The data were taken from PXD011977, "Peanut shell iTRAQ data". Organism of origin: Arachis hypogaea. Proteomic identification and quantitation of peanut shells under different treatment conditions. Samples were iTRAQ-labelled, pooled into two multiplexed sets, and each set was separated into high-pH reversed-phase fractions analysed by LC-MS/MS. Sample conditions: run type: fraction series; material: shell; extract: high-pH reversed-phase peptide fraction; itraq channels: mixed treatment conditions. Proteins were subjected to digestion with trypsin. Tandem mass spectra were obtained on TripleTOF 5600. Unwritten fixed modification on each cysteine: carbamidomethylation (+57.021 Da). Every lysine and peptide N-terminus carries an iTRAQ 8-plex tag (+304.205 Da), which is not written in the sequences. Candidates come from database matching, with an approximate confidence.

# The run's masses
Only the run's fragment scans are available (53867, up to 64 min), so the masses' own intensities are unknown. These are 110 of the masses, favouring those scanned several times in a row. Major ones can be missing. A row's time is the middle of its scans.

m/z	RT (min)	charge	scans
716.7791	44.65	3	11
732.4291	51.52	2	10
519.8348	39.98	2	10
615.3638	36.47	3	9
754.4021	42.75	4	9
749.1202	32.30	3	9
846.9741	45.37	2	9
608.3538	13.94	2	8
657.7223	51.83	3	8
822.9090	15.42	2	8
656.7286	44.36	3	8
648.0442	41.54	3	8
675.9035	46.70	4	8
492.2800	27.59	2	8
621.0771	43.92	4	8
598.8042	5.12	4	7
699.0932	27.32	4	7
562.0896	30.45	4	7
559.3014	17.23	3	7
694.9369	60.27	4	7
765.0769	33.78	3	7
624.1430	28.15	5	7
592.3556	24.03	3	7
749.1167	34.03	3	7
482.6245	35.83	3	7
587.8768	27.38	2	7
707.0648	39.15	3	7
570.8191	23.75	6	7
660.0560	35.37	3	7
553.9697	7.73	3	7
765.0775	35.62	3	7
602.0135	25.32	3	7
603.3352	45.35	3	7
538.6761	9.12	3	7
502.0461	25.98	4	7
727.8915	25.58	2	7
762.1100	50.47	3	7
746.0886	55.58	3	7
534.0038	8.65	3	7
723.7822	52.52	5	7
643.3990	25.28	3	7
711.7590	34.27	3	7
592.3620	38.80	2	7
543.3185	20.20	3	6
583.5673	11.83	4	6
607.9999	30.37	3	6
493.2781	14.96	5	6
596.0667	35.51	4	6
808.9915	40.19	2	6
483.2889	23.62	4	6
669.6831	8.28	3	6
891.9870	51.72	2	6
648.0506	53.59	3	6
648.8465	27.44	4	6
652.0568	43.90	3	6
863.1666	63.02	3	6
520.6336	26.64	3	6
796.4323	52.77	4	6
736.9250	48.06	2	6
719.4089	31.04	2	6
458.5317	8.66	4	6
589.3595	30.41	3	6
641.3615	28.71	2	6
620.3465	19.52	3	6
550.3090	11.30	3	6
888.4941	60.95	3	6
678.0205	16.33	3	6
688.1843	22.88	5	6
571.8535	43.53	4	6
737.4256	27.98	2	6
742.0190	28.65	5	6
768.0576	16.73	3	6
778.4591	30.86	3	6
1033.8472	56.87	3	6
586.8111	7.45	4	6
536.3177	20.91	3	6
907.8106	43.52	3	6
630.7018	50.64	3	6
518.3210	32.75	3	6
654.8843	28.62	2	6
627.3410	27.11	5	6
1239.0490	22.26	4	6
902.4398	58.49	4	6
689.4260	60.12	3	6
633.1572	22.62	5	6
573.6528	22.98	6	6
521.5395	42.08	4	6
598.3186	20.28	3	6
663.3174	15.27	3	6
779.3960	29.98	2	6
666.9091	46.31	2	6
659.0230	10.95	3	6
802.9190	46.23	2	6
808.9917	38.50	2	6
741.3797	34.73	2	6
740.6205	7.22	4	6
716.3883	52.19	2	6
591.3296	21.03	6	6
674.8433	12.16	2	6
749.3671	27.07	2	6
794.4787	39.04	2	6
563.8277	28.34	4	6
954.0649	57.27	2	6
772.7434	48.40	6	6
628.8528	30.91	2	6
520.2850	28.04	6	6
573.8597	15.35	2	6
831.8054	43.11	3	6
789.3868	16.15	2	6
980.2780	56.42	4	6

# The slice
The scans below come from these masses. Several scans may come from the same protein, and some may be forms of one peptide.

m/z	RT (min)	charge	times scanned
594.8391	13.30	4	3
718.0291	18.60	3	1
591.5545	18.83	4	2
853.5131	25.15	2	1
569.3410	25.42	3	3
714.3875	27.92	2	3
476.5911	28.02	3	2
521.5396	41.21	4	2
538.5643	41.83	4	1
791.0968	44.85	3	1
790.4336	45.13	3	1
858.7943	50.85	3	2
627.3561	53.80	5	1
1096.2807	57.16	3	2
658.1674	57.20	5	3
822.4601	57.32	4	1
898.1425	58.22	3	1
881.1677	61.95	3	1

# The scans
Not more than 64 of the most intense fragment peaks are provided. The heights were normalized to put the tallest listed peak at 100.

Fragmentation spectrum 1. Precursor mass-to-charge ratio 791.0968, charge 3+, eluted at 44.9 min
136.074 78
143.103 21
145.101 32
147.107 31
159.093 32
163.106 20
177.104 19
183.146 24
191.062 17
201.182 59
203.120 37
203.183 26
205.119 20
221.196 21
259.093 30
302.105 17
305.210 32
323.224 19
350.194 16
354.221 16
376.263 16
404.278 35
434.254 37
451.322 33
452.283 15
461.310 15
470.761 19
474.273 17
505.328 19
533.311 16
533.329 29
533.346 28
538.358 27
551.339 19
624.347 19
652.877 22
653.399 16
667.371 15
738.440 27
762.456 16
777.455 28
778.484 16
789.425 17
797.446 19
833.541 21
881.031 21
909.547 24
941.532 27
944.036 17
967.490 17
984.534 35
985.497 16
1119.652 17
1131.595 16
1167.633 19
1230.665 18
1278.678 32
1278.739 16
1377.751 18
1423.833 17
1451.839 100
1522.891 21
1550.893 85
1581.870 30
Hits:
1. EVPFYVAGMGLYAESK at M+2 - likely, 80%
Fragment ions: y1 (451.322), y2 (538.358), y4 (738.440), b1 (434.254), b2 (533.329), b4 (777.455), b8 (1167.633), a2 (505.328), immonium Y (136.074)

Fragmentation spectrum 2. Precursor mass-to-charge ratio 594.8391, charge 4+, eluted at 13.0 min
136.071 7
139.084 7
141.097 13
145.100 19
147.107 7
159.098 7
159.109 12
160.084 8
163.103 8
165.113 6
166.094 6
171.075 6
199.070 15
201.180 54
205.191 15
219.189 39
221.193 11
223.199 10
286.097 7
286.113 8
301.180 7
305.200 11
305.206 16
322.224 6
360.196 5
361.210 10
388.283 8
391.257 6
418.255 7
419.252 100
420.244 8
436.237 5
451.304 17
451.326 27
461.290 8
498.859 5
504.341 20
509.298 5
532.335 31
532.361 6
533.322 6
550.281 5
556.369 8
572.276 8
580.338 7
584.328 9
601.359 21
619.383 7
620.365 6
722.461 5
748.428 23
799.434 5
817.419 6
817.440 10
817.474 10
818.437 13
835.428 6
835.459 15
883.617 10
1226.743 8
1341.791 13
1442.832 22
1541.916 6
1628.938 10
Hits:
1. NLSESVTDDDLKK - near certain, 99%
Fragment ions: y1 (451.326), y2 (883.617), y3++ (498.859), y4++ (556.369), y5 (1226.743), y6 (1341.791), y7 (1442.832), y8 (1541.916), y9 (1628.938), b1 (419.252), b2 (532.335), b3 (619.383), b4 (748.428), b5 (835.459), b3-H2O (601.359), b5-H2O (817.440), a1 (391.257), a2 (504.341)

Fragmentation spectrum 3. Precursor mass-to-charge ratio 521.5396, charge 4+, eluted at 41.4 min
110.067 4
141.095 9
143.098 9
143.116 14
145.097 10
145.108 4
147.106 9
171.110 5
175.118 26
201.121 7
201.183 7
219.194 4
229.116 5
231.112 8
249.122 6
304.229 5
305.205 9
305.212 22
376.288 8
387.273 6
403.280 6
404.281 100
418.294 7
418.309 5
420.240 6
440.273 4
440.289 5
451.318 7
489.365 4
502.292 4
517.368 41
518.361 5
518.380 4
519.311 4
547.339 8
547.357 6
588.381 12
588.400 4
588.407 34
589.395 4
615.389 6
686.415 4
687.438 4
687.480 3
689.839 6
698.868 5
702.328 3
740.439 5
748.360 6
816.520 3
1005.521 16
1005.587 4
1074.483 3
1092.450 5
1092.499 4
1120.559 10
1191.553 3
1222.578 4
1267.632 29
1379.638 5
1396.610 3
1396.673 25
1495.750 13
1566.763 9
Hits: not identified

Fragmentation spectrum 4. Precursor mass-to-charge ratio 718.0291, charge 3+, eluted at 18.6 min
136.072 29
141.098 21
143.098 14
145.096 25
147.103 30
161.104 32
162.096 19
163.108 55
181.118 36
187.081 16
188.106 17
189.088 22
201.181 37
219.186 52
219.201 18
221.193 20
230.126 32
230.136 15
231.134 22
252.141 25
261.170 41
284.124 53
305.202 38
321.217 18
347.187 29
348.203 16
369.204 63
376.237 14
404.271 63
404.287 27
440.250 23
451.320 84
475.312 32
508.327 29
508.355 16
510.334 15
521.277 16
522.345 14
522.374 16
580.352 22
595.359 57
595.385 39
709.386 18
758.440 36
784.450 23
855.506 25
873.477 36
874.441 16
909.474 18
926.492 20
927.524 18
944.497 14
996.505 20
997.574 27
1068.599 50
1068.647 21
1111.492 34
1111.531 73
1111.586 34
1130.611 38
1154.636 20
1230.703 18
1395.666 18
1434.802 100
Hits:
1. VAFGDDSDPADYSGK - near certain, 99%
Fragment ions: y1 (451.320), y3 (595.385), y4 (758.440), y5 (873.477), y6 (944.497), y7++ (521.277), b1 (404.287), b2 (475.312), b6 (909.474), b7 (996.505), b8 (1111.531), y6-H2O (926.492)

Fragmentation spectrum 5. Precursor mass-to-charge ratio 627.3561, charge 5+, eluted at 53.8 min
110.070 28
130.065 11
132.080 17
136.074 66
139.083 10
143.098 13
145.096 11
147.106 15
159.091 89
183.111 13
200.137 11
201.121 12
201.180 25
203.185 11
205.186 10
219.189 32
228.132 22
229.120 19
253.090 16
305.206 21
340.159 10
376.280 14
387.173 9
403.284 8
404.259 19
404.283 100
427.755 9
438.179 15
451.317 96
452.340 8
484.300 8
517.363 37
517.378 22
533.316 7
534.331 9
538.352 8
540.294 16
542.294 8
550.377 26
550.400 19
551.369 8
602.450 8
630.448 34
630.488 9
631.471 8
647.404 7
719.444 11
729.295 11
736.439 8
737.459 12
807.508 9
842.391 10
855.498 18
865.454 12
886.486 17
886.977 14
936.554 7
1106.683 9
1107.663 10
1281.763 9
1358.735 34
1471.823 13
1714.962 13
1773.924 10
Hits:
1. VLLYQGQHDIQDGVVQVEAWVK - very likely, 90%
Fragment ions: y1 (451.317), y2 (550.377), y4 (807.508), y4++ (404.259), y5 (936.554), b1 (404.283), b2 (517.363), b3 (630.448), b9 (1358.735), b10 (1471.823), y3-NH3 (719.444), a1 (376.280), a3 (602.450), internal-VQ-CO (200.137), internal-DI-CO (201.121), internal-VQ (228.132), internal-DI (229.120), immonium H (110.070), immonium Y (136.074), immonium W (159.091)

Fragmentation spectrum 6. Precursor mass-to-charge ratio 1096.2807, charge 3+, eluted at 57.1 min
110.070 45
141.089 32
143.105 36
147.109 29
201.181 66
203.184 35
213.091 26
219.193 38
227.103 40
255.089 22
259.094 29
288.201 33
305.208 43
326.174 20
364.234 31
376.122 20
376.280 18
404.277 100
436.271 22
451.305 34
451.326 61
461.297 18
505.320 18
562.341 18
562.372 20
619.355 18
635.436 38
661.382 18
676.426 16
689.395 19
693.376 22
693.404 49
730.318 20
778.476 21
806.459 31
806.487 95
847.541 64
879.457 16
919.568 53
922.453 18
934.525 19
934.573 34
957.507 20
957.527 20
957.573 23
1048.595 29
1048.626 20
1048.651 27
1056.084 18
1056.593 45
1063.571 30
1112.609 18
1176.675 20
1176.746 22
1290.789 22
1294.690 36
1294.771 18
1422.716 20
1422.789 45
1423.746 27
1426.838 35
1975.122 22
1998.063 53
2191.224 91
Hits:
1. VTGMLLEMDQPEVLHLIESPDALK - near certain, 99%
Fragment ions: y1 (451.326), y3 (635.436), y5 (847.541), y6 (934.573), y8 (1176.675), y10 (1426.838), b1 (404.277), b2 (505.320), b3 (562.341), b4 (693.404), b5 (806.487), b6 (919.568), b7 (1048.595), b9 (1294.690), b10 (1422.716), b15 (1998.063), b16++ (1056.084), b17++ (1112.609), y15-H2O (1975.122), a1 (376.280), internal-PEV (326.174), internal-LHL (364.234), internal-EMD (376.122), immonium H (110.070), b16++ 13C (1056.593)

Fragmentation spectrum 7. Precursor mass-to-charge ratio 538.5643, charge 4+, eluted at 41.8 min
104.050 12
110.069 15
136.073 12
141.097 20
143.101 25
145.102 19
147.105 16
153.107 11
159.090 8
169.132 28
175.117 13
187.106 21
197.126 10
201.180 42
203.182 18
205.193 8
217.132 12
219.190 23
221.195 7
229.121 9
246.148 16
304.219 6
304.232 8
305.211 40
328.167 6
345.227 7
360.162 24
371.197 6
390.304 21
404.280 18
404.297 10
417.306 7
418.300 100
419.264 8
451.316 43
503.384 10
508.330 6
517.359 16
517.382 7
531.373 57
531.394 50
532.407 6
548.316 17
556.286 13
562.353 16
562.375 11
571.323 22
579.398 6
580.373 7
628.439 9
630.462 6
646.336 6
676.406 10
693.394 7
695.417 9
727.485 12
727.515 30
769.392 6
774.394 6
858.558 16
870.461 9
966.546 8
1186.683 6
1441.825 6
Hits: unassigned

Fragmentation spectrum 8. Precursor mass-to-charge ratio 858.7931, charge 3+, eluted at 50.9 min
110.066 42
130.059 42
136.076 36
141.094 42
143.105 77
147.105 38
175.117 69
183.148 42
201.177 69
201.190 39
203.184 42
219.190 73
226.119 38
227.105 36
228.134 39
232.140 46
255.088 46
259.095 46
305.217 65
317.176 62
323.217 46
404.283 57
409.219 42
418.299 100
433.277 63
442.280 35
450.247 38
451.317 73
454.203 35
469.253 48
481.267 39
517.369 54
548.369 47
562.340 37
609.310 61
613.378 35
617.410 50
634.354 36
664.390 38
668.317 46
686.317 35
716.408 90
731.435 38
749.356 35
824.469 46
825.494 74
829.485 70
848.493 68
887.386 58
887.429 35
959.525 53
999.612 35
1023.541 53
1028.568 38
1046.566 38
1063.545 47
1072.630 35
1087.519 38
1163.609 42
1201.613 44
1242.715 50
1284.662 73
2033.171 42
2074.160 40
Hits:
1. QLAGGLDSLTLNSLYDEAAYR - very likely, 90%
Fragment ions: y1 (175.117), y3 (409.219), y5 (609.310), y7 (887.386), y9 (1087.519), b1 (433.277), b5 (731.435), b8 (1046.566), b8-H2O (1028.568), b10-H2O (1242.715), immonium Y (136.076)

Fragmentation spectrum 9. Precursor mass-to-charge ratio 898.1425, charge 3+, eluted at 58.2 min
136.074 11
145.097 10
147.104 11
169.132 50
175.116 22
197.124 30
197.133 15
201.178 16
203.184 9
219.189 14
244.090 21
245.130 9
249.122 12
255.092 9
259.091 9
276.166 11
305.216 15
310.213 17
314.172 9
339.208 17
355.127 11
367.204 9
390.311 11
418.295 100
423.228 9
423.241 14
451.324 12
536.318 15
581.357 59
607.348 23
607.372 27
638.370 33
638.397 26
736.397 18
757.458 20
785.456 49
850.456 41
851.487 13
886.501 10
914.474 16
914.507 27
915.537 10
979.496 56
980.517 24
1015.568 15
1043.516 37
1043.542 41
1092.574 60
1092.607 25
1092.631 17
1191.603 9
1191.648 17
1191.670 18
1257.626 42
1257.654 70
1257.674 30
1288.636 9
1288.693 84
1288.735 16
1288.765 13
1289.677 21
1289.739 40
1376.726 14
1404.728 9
Hits:
1. LYGFEEVDFPVLENEALFTR - near certain, 99%
Fragment ions: y1 (175.116), y2 (276.166), y3 (423.241), y4 (536.318), y5 (607.348), y6 (736.397), y7 (850.456), y8 (979.496), y9 (1092.574), y10 (1191.648), y11 (1288.693), b1 (418.295), b2 (581.357), b3 (638.370), b4 (785.456), b5 (914.507), b6 (1043.542), b8 (1257.626), a4 (757.458), a5 (886.501), internal-FP (245.130), internal-FT (249.122), internal-EE (259.091), internal-PVL (310.213), internal-EAL (314.172), immonium Y (136.074)

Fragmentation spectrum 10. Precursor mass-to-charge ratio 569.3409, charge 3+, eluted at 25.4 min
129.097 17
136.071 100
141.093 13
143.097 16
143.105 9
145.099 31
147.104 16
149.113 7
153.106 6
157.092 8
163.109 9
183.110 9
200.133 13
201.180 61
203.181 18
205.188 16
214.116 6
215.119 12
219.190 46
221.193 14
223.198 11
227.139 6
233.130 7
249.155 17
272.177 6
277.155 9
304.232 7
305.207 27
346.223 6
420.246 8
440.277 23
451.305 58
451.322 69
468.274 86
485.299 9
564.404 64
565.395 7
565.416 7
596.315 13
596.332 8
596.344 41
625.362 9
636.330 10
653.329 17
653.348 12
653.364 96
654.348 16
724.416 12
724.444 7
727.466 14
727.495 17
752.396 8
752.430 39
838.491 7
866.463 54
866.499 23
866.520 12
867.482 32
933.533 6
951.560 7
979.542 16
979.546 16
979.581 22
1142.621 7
Hits:
1. YQGVNLYLK - near certain, 99%
Fragment ions: y1 (451.322), y2 (564.404), y3 (727.466), b1 (468.274), b2 (596.332), b3 (653.348), b4 (752.430), b5 (866.463), b6 (979.546), b7 (1142.621), b3-NH3 (636.330), a1 (440.277), a3 (625.362), a6 (951.560)

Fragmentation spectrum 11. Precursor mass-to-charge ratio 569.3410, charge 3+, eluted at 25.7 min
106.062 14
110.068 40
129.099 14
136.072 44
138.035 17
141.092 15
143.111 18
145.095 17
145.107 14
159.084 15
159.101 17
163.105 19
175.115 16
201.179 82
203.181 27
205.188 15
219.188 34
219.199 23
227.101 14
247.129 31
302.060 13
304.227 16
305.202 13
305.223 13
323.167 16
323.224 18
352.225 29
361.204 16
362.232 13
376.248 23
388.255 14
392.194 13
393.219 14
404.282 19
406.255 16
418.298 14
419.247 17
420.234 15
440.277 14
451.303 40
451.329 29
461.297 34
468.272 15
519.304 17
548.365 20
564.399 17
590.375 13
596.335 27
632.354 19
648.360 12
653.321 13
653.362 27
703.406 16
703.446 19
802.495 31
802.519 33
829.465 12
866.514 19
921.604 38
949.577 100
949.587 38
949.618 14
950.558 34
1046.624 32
Same precursor as scan 10 and at about the same time. The peaks in common include scan 10's b1, b2, b3 and y2.
Hits:
1. YQGVNLYLK - very likely, 90%
Fragment ions: y2 (564.399), b1 (468.272), b2 (596.335), b3 (653.362), a1 (440.277)

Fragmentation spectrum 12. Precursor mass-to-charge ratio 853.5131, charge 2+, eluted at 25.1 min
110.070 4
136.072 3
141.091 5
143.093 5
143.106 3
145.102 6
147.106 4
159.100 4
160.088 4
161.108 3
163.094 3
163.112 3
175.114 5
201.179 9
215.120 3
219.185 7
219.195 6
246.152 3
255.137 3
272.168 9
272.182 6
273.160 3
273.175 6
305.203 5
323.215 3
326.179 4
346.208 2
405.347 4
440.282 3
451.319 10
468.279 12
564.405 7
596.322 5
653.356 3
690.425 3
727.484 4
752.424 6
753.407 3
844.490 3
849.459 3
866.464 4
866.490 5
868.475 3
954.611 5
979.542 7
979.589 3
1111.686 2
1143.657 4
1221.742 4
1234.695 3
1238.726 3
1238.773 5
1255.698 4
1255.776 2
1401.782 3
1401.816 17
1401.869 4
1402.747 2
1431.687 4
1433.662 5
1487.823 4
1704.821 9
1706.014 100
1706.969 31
Same neutral mass as scan 11, at another charge. Shared peaks include scan 11's b1, b3 and y2.
Hits:
1. YQGVNLYLK - near certain, 99%
Fragment ions: y1 (451.319), y2 (564.405), y5 (954.611), y8 (1238.726), b1 (468.279), b3 (653.356), b4 (752.424), b5 (866.464), b6 (979.542), b8 (1255.698), a1 (440.282), precursor-H2O++ (844.490), precursor (1706.014)

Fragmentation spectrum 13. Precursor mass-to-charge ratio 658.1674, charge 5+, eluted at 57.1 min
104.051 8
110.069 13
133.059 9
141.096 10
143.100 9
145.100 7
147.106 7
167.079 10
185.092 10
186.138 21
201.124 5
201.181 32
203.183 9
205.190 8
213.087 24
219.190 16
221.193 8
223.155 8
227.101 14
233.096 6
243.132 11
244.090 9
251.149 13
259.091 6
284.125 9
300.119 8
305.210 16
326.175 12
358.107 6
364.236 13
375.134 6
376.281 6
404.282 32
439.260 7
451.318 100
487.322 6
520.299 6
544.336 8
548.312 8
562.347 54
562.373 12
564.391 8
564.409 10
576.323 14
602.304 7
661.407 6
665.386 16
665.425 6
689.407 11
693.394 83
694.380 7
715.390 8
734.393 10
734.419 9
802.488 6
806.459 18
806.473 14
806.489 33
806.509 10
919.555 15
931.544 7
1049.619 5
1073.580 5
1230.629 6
Same neutral mass as scan 6, in a different charge state and at about the same time. Shared peaks include that scan's b1, b3, b4, b5, b6 and y1.
Hits:
1. VTGMLLEMDQPEVLHLIESPDALK - very likely, 90%
Fragment ions: y1 (451.318), y2 (564.409), b1 (404.282), b3 (562.347), b4 (693.394), b5 (806.473), b6 (919.555), b2-H2O (487.322), b3-H2O (544.336), a1 (376.281), internal-PDA (284.125), internal-SPD (300.119), internal-LHL (364.236), internal-MDQ (375.134), immonium M (104.051), immonium H (110.069), intact tag (305.210)

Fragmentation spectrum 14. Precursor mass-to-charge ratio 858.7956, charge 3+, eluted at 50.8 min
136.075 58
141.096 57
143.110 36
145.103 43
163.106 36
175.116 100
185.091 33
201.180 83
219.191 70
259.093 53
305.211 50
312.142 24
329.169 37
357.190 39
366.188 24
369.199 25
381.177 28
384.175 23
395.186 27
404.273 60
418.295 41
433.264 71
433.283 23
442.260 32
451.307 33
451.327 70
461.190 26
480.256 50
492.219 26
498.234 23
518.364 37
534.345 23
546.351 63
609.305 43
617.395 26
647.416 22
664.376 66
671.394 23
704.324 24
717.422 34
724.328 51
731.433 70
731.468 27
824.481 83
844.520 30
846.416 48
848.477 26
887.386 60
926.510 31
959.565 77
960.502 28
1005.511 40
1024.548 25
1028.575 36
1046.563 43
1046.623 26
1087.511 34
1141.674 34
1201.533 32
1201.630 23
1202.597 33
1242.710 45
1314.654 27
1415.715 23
Same precursor as scan 8 and at about the same time. Shared peaks include that scan's b5, b8, y1, y5, y7 and y9.
Hits:
1. QLAGGLDSLTLNSLYDEAAYR - near certain, 99%
Fragment ions: y1 (175.116), y4 (480.256), y5 (609.305), y6 (724.328), y7 (887.386), y9 (1087.511), y10 (1201.533), y11 (1314.654), b1 (433.264), b2 (546.351), b3 (617.395), b5 (731.433), b6 (844.520), b7 (959.565), b8 (1046.563), y8-NH3++ (492.219), b8-H2O (1028.575), b9-H2O (1141.674), b10-H2O (1242.710), a2 (518.364), immonium Y (136.075), intact tag (305.211)

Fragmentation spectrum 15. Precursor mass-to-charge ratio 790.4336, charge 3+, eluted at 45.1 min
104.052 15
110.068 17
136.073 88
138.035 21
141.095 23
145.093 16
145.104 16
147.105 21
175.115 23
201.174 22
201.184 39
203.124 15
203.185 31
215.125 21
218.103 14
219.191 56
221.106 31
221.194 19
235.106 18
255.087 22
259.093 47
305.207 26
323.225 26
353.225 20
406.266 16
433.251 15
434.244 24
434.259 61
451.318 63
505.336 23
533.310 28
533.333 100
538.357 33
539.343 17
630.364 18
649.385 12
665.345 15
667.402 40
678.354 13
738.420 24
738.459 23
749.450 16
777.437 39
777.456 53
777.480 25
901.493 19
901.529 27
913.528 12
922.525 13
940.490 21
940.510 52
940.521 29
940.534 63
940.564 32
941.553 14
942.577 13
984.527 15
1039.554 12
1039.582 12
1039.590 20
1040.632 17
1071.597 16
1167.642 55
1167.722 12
Hits:
1. EVPFYVAGMGLYAESK - near certain, 99%
Fragment ions: y1 (451.318), y2 (538.357), y3 (667.402), y4 (738.420), y5 (901.493), y7 (1071.597), b1 (434.259), b2 (533.333), b4 (777.437), b5 (940.510), b6 (1039.582), b8 (1167.642), y3-H2O (649.385), a1 (406.266), a2 (505.336), a4 (749.450), immonium M (104.052), immonium Y (136.073)

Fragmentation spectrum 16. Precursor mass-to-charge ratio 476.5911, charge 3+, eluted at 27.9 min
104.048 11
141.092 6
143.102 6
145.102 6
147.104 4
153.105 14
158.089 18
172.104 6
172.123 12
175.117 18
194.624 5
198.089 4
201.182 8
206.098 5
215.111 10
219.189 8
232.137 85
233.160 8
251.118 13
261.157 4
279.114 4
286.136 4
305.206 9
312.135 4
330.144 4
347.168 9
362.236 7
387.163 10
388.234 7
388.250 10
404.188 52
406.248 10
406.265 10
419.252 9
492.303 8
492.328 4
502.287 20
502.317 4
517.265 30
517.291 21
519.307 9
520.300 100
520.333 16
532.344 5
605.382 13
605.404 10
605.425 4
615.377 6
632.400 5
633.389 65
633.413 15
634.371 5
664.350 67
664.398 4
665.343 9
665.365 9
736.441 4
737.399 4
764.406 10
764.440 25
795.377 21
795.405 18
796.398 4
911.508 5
Hits:
1. TNIMFLGDGR - very likely, 90%
2. TNIMFIGDGR - long shot, 10%
The sequence fits with Ile and with Leu.
Fragment ions, taking the likeliest candidate: y1 (175.117), y2 (232.137), y3 (347.168), y4 (404.188), y5 (517.265), y6 (664.350), y7 (795.377), b1 (406.265), b2 (520.300), b3 (633.389), b4 (764.440), b5 (911.508), y2-NH3 (215.111), y3-NH3 (330.144), y4-NH3 (387.163), b2-H2O (502.287), b3-H2O (615.377), a2 (492.303), a3 (605.382), internal-FL (261.157), internal-MF (279.114)

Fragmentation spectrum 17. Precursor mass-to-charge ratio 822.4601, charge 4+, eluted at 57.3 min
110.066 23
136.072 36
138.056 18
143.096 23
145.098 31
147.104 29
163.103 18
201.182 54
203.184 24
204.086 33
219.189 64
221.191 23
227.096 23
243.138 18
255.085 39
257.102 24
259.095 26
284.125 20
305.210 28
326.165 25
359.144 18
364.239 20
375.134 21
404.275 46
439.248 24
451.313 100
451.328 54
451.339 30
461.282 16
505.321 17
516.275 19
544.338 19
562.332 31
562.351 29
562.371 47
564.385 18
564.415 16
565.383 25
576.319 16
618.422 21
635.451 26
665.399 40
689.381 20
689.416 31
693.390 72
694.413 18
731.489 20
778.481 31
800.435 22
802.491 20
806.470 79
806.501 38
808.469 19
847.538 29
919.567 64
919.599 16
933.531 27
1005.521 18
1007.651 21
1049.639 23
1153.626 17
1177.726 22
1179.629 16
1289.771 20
Same neutral mass as scan 6, in a different charge state and at about the same time. Recurring here: scan 6's b1, b2, b3, b4, b5, b6 and y3.
Hits:
1. VTGMLLEMDQPEVLHLIESPDALK - very likely, 90%
Fragment ions: y1 (451.313), y3 (635.451), y9 (1289.771), b1 (404.275), b2 (505.321), b3 (562.351), b4 (693.390), b5 (806.470), b6 (919.567), b8 (1179.629), y3-NH3 (618.422), b3-H2O (544.338), a5 (778.481), internal-PDA (284.125), internal-MDQ (375.134), intact tag (305.210)

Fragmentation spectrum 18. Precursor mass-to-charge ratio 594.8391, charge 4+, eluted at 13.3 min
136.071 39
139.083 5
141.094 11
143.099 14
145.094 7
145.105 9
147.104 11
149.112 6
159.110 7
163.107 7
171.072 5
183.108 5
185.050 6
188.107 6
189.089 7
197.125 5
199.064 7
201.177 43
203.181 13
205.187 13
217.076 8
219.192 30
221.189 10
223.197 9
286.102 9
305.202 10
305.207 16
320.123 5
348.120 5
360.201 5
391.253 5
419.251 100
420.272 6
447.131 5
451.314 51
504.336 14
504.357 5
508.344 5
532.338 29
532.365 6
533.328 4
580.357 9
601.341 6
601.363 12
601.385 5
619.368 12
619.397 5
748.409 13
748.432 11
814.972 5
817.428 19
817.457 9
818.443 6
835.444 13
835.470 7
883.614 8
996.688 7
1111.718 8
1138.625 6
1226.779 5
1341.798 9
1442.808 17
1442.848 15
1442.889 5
The same precursor as scan 2 and at about the same time. Shared peaks include that scan's b1, b2, b3, b5, y2, y6 and y7.
Hits:
1. NLSESVTDDDLKK - near certain, 99%
Fragment ions: y1 (451.314), y2 (883.614), y3 (996.688), y4 (1111.718), y5 (1226.779), y6 (1341.798), y7 (1442.848), y9++ (814.972), b1 (419.251), b2 (532.338), b3 (619.368), b4 (748.409), b5 (835.444), b3-H2O (601.363), b5-H2O (817.428), a1 (391.253), a2 (504.336), internal-TDDD (447.131)

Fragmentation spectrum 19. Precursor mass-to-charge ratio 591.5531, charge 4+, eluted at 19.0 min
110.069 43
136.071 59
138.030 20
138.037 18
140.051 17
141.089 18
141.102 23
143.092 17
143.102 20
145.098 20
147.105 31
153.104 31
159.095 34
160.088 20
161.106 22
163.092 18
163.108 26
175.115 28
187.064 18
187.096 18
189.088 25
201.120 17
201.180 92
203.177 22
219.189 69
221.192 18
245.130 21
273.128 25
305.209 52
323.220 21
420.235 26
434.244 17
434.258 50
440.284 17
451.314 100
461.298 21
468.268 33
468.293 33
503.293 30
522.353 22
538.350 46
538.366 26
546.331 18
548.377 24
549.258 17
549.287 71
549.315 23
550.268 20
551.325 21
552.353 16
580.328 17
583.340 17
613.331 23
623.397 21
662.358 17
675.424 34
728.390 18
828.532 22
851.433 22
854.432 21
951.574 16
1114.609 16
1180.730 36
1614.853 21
Hits:
1. EN(+0.98)LSGEGEQYIYHSK - near certain, 99%
Fragment ions: y1 (451.314), y2 (538.350), y5 (951.574), y6 (1114.609), y12++ (851.433), b1 (434.258), b2 (549.287), b3 (662.358), y7-NH3++ (613.331), immonium H (110.069)

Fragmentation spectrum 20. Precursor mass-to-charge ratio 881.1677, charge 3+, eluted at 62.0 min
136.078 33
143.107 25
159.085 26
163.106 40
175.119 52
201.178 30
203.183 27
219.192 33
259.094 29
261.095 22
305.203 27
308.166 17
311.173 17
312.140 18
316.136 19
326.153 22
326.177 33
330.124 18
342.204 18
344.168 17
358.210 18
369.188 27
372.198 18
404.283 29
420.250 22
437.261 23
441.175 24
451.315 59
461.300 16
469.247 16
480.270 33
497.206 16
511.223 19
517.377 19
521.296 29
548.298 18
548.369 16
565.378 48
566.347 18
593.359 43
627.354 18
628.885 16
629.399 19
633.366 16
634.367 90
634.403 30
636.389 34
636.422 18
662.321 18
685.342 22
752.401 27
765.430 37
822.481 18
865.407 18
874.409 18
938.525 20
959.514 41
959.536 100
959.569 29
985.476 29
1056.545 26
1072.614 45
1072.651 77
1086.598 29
Hits:
1. DTLPIDLLAEAVSYAEANK - very likely, 90%
Fragment ions: y1 (451.315), y3 (636.389), y4 (765.430), b2 (521.296), b3 (634.367), b6 (959.536), b7 (1072.614), immonium Y (136.078)

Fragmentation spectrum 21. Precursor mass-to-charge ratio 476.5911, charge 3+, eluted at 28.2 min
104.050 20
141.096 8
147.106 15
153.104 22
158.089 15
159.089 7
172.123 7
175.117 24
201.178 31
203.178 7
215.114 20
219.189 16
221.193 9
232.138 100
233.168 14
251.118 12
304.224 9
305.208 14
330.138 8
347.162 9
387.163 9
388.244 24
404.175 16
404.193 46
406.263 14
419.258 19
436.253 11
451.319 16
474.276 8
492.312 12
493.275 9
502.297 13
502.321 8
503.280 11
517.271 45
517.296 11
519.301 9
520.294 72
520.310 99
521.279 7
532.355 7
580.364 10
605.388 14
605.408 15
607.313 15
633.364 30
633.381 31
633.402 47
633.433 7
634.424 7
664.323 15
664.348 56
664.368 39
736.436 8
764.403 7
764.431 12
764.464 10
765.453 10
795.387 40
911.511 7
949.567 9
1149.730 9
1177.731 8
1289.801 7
Same precursor as scan 16 and at about the same time. The peaks in common include scan 16's b5, y1, y2, y3, y4, y5, y6 and y7.
Hits:
1. TNIMFLGDGR - very likely, 90%
2. TNIMFIGDGR - long shot, 10%
The sequence fits with Ile and with Leu.
Fragment ions, taking the likeliest candidate: y1 (175.117), y2 (232.138), y3 (347.162), y4 (404.193), y5 (517.271), y6 (664.348), y7 (795.387), b1 (406.263), b2 (520.310), b3 (633.381), b4 (764.431), b5 (911.511), y1-NH3 (158.089), y2-NH3 (215.114), y3-NH3 (330.138), y4-NH3 (387.163), b2-H2O (502.297), b2-NH3 (503.280), a2 (492.312), a3 (605.388), a4 (736.436), immonium M (104.050)

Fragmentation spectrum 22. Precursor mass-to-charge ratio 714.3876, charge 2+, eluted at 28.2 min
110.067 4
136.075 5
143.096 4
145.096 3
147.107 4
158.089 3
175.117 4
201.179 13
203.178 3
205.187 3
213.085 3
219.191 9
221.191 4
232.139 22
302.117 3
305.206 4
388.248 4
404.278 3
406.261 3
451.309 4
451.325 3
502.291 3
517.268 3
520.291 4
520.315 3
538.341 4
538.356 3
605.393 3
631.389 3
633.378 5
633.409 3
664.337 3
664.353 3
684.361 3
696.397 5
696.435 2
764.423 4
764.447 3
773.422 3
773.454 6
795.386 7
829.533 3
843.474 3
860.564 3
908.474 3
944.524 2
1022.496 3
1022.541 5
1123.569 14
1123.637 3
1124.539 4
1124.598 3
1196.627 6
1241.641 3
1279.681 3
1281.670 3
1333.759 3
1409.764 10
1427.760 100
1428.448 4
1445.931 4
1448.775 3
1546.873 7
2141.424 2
Same neutral mass as scan 16, in a different charge state and at about the same time. Shared peaks include scan 16's b2, b3, b4, y1, y2, y5, y6 and y7.
Hits:
1. TNIMFLGDGR - very likely, 90%
2. TNIMFIGDGR - long shot, 10%
The sequence fits with Ile and with Leu.
Fragment ions, taking the likeliest candidate: y1 (175.117), y2 (232.139), y5 (517.268), y6 (664.337), y7 (795.386), y8 (908.474), y9 (1022.496), b1 (406.261), b2 (520.291), b3 (633.378), b4 (764.423), b8 (1196.627), y1-NH3 (158.089), b2-H2O (502.291), a3 (605.393), precursor (1427.760)

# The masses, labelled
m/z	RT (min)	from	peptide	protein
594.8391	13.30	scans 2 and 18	NLSESVTDDDLKK	Polyadenylate-binding protein (A0A445CXW8)
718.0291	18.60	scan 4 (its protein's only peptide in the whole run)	VAFGDDSDPADYSGK	mRNA guanylyltransferase (A0A445AK04) (rests on one peptide)
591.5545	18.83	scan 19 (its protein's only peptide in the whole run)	EN(+0.98)LSGEGEQYIYHSK	NADH dehydrogenase [ubiquinone] 1 alpha subcomplex subunit 12 (A0A444ZEB4) (rests on one peptide)
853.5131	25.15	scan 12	YQGVNLYLK	Polyadenylate-binding protein (A0A445CXW8)
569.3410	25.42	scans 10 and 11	YQGVNLYLK	Polyadenylate-binding protein (A0A445CXW8)
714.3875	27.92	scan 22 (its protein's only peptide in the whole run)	TNIMFLGDGR	Pectinesterase (A0A445AD05) (rests on one peptide)
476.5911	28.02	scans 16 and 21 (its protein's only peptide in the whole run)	TNIMFLGDGR	Pectinesterase (A0A445AD05) (rests on one peptide)
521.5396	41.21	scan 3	not assigned	-
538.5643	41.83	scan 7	not assigned	-
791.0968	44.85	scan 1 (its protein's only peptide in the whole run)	EVPFYVAGMGLYAESK at M+2 (uncertain)	EF-hand domain-containing protein (A0A445BD01), if the peptide is right (rests on one peptide)
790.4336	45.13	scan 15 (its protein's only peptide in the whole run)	EVPFYVAGMGLYAESK	EF-hand domain-containing protein (A0A445BD01) (rests on one peptide)
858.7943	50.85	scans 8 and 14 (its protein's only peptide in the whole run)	QLAGGLDSLTLNSLYDEAAYR	ENTH domain-containing protein (A0A444ZSD6) (rests on one peptide)
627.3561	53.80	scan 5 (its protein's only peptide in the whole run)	VLLYQGQHDIQDGVVQVEAWVK	Carboxypeptidase (A0A444ZEZ9) (rests on one peptide)
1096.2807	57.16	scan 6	VTGMLLEMDQPEVLHLIESPDALK	Polyadenylate-binding protein (A0A445CXW8)
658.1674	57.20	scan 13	VTGMLLEMDQPEVLHLIESPDALK	Polyadenylate-binding protein (A0A445CXW8)
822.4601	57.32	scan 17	VTGMLLEMDQPEVLHLIESPDALK	Polyadenylate-binding protein (A0A445CXW8)
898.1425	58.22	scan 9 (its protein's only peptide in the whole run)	LYGFEEVDFPVLENEALFTR	histidine--tRNA ligase (A0A445CRH2) (rests on one peptide)
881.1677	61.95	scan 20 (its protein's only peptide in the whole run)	DTLPIDLLAEAVSYAEANK	USP domain-containing protein (A0A445B094) (rests on one peptide)

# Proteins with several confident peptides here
- Scans 2, 6, 10, 11, 12, 13, 17 and 18: 3 peptides of Polyadenylate-binding protein (Ahy_A06g030930, A0A445CXW8). These scans cover residues 227-239, 321-329 and 601-624 of its 659 residues.